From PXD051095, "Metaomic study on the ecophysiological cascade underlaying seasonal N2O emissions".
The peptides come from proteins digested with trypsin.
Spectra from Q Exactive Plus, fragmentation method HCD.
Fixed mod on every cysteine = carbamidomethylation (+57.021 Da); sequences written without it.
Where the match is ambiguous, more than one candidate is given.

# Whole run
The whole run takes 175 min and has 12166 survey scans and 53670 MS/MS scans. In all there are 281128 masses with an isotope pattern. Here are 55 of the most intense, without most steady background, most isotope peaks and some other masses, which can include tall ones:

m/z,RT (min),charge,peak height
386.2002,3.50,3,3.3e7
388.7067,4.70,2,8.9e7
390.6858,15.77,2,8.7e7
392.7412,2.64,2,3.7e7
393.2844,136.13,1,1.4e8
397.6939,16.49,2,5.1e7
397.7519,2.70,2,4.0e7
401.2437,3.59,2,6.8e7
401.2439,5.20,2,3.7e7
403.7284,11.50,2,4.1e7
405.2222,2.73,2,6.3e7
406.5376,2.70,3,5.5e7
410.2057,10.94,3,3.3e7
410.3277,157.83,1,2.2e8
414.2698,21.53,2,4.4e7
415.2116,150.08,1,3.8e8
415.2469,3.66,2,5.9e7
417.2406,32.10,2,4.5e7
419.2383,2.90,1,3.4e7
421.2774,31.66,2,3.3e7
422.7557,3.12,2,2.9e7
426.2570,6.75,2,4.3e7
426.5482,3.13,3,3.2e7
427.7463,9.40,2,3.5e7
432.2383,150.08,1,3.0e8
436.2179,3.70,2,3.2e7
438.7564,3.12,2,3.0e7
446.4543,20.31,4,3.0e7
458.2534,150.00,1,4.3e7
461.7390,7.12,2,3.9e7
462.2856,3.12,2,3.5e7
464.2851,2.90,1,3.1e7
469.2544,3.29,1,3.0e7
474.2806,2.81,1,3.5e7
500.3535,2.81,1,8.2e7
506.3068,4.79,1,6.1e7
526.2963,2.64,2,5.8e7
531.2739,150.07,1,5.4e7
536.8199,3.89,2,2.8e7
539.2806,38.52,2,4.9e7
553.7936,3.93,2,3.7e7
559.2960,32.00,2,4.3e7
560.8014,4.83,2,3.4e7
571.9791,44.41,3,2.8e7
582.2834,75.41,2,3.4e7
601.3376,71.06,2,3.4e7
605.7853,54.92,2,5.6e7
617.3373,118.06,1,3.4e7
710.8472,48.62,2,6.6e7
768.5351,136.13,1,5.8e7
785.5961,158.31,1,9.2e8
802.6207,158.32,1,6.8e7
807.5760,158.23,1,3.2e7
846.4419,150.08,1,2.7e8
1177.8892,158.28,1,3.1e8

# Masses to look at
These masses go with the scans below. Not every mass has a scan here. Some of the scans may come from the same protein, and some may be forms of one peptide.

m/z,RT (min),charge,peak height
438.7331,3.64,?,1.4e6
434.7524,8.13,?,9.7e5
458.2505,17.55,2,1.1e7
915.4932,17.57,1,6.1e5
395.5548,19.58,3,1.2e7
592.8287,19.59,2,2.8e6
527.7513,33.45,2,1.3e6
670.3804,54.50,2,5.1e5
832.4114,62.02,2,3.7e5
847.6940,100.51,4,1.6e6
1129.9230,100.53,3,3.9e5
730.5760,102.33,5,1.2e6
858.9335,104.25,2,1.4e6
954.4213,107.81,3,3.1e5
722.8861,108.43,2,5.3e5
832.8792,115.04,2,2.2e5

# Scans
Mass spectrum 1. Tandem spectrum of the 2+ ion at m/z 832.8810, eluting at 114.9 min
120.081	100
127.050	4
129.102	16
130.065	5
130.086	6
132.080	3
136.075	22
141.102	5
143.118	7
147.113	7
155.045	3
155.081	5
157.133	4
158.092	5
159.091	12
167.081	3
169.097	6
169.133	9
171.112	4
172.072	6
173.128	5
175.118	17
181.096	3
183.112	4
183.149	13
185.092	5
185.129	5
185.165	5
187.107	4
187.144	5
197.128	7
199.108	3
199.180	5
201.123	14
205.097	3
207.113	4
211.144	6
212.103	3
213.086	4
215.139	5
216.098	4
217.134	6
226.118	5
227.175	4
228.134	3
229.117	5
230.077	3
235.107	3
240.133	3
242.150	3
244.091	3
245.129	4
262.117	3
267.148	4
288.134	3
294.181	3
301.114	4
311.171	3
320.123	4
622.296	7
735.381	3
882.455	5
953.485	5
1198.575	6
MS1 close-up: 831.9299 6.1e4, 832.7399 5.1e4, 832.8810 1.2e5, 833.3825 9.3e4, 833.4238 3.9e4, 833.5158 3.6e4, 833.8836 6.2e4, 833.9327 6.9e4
Annotation:
175.118,y1 +R
622.296,y5
735.381,y6 +L
882.455,y7 +F
953.485,y8 +A
1198.575,y11 +GGM
320.123,b3 +GDF
158.092,y1-NH3
155.045,b2-H2O
262.117,int FGG
120.081,imm F
Peptide: GDFFGGMAFLSQMTR (99%)
Protein: Bicarbonate transporter BicA (bicA_1, A0A080LZI0, Candidatus Accumulibacter)

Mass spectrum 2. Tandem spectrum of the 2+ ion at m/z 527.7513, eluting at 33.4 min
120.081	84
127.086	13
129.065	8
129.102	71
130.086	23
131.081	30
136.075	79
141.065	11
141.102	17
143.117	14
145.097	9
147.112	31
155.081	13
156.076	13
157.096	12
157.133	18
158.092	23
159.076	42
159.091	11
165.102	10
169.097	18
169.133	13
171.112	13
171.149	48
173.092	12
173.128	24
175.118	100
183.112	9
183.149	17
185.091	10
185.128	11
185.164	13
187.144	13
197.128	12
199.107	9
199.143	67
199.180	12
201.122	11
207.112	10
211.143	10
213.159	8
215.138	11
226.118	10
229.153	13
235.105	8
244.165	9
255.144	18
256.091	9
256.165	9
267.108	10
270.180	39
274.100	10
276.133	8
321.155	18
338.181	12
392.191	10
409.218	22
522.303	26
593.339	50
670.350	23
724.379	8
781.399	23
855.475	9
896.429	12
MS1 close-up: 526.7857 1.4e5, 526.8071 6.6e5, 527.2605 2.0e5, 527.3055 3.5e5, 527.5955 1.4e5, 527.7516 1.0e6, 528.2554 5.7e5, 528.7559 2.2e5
Annotation:
175.118,y1 +R
338.181,y2 +Y
409.218,y3 +A
522.303,y4 +L
593.339,y5 +A
724.379,y6 +M
781.399,y7 +G
896.429,y8 +D
159.076,b2 +TG
274.100,b3 +D
158.092,y1-NH3
321.155,y2-NH3
392.191,y3-NH3
141.065,b2-H2O
256.091,b3-H2O
131.081,a2
256.165,int ALA
136.075,imm Y
Peptide: TGDGMALAYR (99%)
Protein: Fumarate reductase flavoprotein subunit (ACCUM_1531, A0A5S4EIZ8, Candidatus Accumulibacter)

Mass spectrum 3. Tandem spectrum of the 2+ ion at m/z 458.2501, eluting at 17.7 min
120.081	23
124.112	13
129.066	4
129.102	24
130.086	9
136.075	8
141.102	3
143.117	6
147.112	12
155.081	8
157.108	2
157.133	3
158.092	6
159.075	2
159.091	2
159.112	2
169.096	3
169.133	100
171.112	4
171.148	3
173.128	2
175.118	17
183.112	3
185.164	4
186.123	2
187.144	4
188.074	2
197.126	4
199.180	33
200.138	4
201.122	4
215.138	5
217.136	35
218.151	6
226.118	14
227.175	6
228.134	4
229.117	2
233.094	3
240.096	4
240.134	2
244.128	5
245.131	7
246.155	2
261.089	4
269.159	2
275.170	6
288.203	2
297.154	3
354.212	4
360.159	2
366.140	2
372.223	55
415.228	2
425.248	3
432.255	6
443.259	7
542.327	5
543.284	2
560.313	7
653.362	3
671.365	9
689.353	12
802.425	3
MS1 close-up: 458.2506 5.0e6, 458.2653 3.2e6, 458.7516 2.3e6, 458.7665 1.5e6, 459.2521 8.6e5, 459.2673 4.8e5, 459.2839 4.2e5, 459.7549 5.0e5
Annotation:
147.112,y1 +K
218.151,y2 +A
275.170,y3 +G
372.223,y4 +P
443.259,y5 +A
542.327,y6 +V
671.365,y7 +E
245.131,b2 +LM
129.102,y1-H2O
130.086,y1-NH3
200.138,y2-H2O
201.122,y2-NH3
354.212,y4-H2O
653.362,y7-H2O
217.136,a2
226.118,int APG
297.154,int APGA
360.159,int MEV
Peptide: LMEVAPGAK (99%)
Protein: a variant or close relative of Copper-containing nitrite reductase (SAMN05421510_10377, A0A1H9F0A7, Nitrosomonas ureae)

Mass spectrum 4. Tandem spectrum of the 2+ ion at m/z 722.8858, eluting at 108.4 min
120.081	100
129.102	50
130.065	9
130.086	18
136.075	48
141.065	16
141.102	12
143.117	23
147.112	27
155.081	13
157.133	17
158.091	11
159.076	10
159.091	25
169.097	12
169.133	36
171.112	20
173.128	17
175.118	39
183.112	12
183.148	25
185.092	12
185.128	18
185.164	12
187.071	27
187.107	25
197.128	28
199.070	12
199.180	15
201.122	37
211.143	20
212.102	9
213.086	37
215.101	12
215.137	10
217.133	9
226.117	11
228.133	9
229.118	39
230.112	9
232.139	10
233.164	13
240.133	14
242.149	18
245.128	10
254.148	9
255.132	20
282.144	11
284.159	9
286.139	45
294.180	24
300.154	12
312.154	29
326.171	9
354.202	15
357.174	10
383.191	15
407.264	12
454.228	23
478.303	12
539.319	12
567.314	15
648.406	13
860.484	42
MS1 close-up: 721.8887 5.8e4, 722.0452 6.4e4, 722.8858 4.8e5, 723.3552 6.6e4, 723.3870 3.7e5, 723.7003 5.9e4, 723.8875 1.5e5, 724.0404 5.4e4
Annotation:
147.112,y1 +K
294.180,y2 +F
407.264,y3 +L
478.303,y4 +A
648.406,y6 +VA
860.484,y8 +PD
187.071,b2 +AD
286.139,b3 +V
129.102,y1-H2O
130.086,y1-NH3
159.076,a2
242.149,int VAA
282.144,int EGL-H2O
300.154,int EGL
312.154,int PDV
326.171,int LPD
357.174,int DVAA
383.191,int GLPD
454.228,int PDVAA
567.314,int PDVAAL
120.081,imm F
Peptide: ADVEGLPDVAALFK (99%)
Protein: Rubrerythrin (BN381_170008, R4Z3C0, Candidatus Neomicrothrix)

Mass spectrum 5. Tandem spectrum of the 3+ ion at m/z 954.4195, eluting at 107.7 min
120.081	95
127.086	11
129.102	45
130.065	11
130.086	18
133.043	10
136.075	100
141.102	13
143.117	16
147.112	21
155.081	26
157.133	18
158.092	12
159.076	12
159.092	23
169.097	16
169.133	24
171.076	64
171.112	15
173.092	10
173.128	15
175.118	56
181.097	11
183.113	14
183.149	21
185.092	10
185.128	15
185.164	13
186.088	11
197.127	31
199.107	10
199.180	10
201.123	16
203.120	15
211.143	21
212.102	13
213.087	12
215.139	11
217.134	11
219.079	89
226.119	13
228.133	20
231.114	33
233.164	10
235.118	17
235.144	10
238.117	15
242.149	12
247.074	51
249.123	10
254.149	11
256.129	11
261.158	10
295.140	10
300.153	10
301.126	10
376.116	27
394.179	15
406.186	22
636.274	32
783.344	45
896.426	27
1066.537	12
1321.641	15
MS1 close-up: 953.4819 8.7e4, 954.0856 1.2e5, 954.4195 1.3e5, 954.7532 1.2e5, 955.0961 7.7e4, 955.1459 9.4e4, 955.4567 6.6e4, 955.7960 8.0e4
Annotation:
175.118,y1 +R
406.186,y3 +AC
636.274,y5 +TE
783.344,y6 +F
896.426,y7 +L
1066.537,y9 +GL
1321.641,y12 +PGT
247.074,b2 +DM
376.116,b3 +E
158.092,y1-NH3
219.079,a2
127.086,int PG-CO
143.117,int GL-CO
155.081,int PG
159.076,int GT
171.112,int GL
181.097,int PT-H2O
199.107,int PT
228.133,int VQ
233.164,int LF-CO
235.118,int HP
238.117,int PGT-H2O
249.123,int FT
256.129,int PGT
261.158,int LF
301.126,int YH
120.081,imm F
133.043,imm C(cam)
136.075,imm Y
Peptide: DMEFVQYHPTCMPGTGLLFTEACR selected as M+1 (85%); else DMEFVQ[Deamidated]YHPTCMPGTGLLFTEACR (5%)
A deamidated peptide is hard to tell from a heavier isotope of the unmodified one.
Protein: Fumarate reductase flavoprotein subunit (ACCUM_1531, A0A5S4EIZ8, Candidatus Accumulibacter)

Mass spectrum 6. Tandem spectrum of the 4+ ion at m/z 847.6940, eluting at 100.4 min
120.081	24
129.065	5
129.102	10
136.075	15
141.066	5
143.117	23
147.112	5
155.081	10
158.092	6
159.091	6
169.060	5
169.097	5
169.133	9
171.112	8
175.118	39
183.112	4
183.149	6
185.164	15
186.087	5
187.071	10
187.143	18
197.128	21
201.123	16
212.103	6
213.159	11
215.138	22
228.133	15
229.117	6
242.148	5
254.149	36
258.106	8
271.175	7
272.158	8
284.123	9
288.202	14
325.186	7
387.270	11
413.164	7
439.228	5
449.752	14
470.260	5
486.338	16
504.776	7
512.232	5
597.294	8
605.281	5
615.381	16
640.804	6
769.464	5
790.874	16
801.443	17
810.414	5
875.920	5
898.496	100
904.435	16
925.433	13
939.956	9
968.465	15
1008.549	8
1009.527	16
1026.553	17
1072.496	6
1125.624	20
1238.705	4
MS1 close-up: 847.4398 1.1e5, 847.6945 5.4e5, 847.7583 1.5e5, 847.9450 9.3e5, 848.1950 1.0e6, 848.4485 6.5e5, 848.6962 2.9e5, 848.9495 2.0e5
Annotation:
175.118,y1 +R
288.202,y2 +L
387.270,y3 +V
486.338,y4 +V
615.381,y5 +E
801.443,y7 +GE
898.496,y8 +P
449.752,y8++
1026.553,y9 +Q
1125.624,y10 +V
1238.705,y11 +L
597.294,b6
810.414,b8 +NV
925.433,b9 +D
1072.496,b10 +F
605.281,b11++ +H
640.804,b12++ +A
790.874,b16++
875.920,b18++ +LG
904.435,b19++ +G
939.956,b20++ +A
968.465,b21++ +G
158.092,y1-NH3
271.175,y2-NH3
1008.549,y9-H2O
1009.527,y9-NH3
504.776,y9-H2O++
258.106,b3-H2O
129.065,int GA
143.117,int LG-CO
155.081,int PG
169.060,int GE-H2O
171.112,int LG
185.164,int LV-CO
186.087,int GGA
187.071,int GE
187.143,int TL-CO
197.128,int TL-H2O
201.123,int EV-CO
213.159,int LV
215.138,int TL
228.133,int VQ
229.117,int EV
242.148,int GAL
254.149,int GLT-H2O
272.158,int GLT
284.123,int PGE
325.186,int VQP
413.164,int PGEE
512.232,int PGEEV
120.081,imm F
Peptide: SSTLAHNVDFHAATGALGGAGLTLVQPGEEVVLR (99%)
Protein: Copper-containing nitrite reductase (SAMN05421510_10377, A0A1H9F0A7, Nitrosomonas ureae)

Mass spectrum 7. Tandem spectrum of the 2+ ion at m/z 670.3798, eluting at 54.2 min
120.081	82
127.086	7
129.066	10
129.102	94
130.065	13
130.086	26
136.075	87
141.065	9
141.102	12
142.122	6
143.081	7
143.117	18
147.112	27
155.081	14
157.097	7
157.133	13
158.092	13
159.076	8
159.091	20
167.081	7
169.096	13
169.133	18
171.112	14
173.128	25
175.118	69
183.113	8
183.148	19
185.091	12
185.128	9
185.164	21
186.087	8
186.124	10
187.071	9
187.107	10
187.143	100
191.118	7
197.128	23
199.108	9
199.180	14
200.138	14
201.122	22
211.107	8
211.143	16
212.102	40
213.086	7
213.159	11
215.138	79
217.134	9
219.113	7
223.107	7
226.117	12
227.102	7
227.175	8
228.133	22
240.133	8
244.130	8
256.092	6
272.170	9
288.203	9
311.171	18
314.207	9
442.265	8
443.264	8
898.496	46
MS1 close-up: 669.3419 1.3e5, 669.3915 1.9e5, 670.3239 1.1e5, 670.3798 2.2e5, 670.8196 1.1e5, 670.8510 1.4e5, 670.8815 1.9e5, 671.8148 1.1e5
Against scan 6, this peptide measures about 2048.00 Da lighter. Recurring here: scan 6's y1, y2 and y8.
Annotation:
175.118,y1 +R
288.203,y2 +L
898.496,y8
215.138,b2 +TL
314.207,b3 +V
442.265,b4 +Q
158.092,y1-NH3
197.128,b2-H2O
187.143,a2
Peptide: TLVQPGEEVVLR (70%)
Protein: Copper-containing nitrite reductase (SAMN05421510_10377, A0A1H9F0A7, Nitrosomonas ureae), if the peptide is right

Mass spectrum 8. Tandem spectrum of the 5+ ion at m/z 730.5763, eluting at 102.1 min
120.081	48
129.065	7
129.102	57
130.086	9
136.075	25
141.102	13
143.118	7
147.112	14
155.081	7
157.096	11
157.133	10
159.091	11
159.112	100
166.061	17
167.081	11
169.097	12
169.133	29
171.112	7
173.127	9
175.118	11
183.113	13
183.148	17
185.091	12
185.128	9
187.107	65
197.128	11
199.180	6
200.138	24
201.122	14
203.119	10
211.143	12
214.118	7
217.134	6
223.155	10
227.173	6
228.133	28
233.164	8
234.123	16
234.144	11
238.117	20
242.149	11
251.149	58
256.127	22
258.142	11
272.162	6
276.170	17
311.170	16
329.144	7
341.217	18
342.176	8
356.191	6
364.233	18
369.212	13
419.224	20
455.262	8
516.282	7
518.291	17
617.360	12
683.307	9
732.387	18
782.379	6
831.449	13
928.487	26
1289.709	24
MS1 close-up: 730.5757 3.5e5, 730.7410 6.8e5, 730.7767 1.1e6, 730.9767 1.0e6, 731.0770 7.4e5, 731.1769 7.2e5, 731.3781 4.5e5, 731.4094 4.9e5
Annotation:
147.112,y1 +K
173.127,y3++ +VV
928.487,y8
251.149,b2 +IH
364.233,b3 +L
129.102,y1-H2O
130.086,y1-NH3
223.155,a2
311.170,int PVN
341.217,int INI
342.176,int NIN
356.191,int NIQ
455.262,int NINI
120.081,imm F
136.075,imm Y
Peptide: IHLSSMDYNHGFSLQPVNINIQVIPGYEHVVK (60%)
Protein: Cytochrome c oxidase (B(O/a)3-type) chain II (ACCUM_0636, A0A5S4EK33, Candidatus Accumulibacter), if the peptide is right

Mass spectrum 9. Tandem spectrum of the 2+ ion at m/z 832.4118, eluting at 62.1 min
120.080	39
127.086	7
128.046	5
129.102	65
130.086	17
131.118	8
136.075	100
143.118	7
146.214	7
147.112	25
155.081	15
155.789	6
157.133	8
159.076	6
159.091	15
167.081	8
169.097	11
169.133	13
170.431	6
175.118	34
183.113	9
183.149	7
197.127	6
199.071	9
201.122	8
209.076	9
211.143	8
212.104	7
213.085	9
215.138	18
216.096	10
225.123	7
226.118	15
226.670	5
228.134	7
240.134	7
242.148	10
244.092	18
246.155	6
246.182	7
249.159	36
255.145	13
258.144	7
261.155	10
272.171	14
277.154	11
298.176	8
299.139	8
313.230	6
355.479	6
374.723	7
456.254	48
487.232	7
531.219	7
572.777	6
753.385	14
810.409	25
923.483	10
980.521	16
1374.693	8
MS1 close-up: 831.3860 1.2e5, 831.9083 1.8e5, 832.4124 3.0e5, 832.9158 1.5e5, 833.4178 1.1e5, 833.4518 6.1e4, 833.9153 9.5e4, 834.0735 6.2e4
Annotation:
175.118,y1 +R
272.171,y2 +P
456.254,y4 +PS
753.385,y7 +PAE
810.409,y8 +G
923.483,y9 +L
980.521,y10 +G
277.154,b2 +YL
255.145,y2-NH3
249.159,a2
226.118,int GPA
228.134,int GLG
136.075,imm Y
Peptide: YLQDYGLGPAEPSPR selected as M+1 (99%)
Protein: Fumarate reductase flavoprotein subunit (ACCUM_1531, A0A5S4EIZ8, Candidatus Accumulibacter)

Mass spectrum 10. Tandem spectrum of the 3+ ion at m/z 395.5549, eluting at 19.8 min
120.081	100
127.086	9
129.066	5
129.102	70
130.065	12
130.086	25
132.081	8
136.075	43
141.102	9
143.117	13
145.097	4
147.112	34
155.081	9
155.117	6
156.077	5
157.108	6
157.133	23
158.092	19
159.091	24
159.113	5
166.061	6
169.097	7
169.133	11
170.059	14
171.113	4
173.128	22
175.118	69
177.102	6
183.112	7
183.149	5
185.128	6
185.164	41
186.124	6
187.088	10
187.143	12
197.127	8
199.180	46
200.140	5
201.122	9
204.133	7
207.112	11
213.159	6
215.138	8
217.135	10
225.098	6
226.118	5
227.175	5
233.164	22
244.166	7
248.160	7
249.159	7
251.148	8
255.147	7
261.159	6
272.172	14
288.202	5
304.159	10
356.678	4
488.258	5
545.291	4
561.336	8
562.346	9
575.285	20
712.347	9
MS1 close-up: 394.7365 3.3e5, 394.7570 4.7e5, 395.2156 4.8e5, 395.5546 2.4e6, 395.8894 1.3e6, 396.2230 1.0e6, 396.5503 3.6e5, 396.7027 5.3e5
Annotation:
175.118,y1 +R
488.258,y4 +QAN
575.285,y5 +S
712.347,y6 +H
356.678,y6++
213.159,b2 +VL
157.108,y1-H2O
158.092,y1-NH3
185.164,a2
120.081,imm F
Peptide: VLFIHSQANR (95%)
Protein: Copper-containing nitrite reductase (SAMN05421510_10377, A0A1H9F0A7, Nitrosomonas ureae)

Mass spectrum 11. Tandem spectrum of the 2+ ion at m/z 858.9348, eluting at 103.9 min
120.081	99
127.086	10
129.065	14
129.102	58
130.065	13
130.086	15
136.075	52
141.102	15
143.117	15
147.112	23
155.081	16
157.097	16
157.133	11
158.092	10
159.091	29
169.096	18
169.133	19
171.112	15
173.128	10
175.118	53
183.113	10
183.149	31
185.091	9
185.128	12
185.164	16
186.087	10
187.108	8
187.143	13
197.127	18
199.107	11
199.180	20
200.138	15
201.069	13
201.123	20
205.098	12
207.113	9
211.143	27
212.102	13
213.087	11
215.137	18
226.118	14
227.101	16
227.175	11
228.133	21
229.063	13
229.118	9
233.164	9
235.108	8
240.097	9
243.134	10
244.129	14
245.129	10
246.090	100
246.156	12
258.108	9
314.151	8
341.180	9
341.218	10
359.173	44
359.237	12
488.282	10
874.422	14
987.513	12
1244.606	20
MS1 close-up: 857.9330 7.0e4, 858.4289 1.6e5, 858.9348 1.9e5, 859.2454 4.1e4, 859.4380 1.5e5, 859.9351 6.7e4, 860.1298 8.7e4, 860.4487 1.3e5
Annotation:
175.118,y1 +R
246.156,y2 +A
359.237,y3 +I
488.282,y4 +E
874.422,y7 +EQE
987.513,y8 +L
1244.606,y10 +EQ
246.090,b2 +MN
359.173,b3 +L
158.092,y1-NH3
229.063,b2-NH3
341.218,int NLI
Peptide: MNLIEQLEQEEIAR selected as M+1 (99%)
Protein: Large ribosomal subunit protein bL19 (rplS, A0A080LRH7, Candidatus Accumulibacter)

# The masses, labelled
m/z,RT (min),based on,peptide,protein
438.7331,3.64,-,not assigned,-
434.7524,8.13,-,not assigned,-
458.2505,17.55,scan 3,LMEVAPGAK,a variant or close relative of Copper-containing nitrite reductase (A0A1H9F0A7)
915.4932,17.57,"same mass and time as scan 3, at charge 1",LMEVAPGAK,a variant or close relative of Copper-containing nitrite reductase (A0A1H9F0A7)
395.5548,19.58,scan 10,VLFIHSQANR,Copper-containing nitrite reductase (A0A1H9F0A7)
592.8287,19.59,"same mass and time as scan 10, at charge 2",VLFIHSQANR,Copper-containing nitrite reductase (A0A1H9F0A7)
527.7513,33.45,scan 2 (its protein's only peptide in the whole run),TGDGMALAYR,Fumarate reductase flavoprotein subunit (A0A5S4EIZ8) (rests on one peptide)
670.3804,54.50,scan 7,TLVQPGEEVVLR (uncertain),"Copper-containing nitrite reductase (A0A1H9F0A7), if the peptide is right"
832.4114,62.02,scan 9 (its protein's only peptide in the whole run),YLQDYGLGPAEPSPR selected as M+1,Fumarate reductase flavoprotein subunit (A0A5S4EIZ8) (rests on one peptide)
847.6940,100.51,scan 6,SSTLAHNVDFHAATGALGGAGLTLVQPGEEVVLR,Copper-containing nitrite reductase (A0A1H9F0A7)
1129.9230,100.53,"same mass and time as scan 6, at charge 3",SSTLAHNVDFHAATGALGGAGLTLVQPGEEVVLR,Copper-containing nitrite reductase (A0A1H9F0A7)
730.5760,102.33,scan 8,IHLSSMDYNHGFSLQPVNINIQVIPGYEHVVK (uncertain),"Cytochrome c oxidase (B(O/a)3-type) chain II (A0A5S4EK33), if the peptide is right"
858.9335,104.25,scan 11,MNLIEQLEQEEIAR selected as M+1,rplS
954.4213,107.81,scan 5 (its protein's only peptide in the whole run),DMEFVQYHPTCMPGTGLLFTEACR selected as M+1,Fumarate reductase flavoprotein subunit (A0A5S4EIZ8) (rests on one peptide)
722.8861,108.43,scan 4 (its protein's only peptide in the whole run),ADVEGLPDVAALFK,Rubrerythrin (R4Z3C0) (rests on one peptide)
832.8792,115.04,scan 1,GDFFGGMAFLSQMTR,Bicarbonate transporter BicA (A0A080LZI0)

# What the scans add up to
- Scans 2, 5 and 9: 3 peptides of Fumarate reductase flavoprotein subunit (ACCUM_1531, A0A5S4EIZ8, Candidatus Accumulibacter). These scans cover residues 210-219, 226-249 and 263-277 of its 595 residues.
- Scans 3, 6 and 10: 3 peptides of Copper-containing nitrite reductase (SAMN05421510_10377, A0A1H9F0A7, Nitrosomonas ureae) or of its close relatives. Scan 7 may belong here too.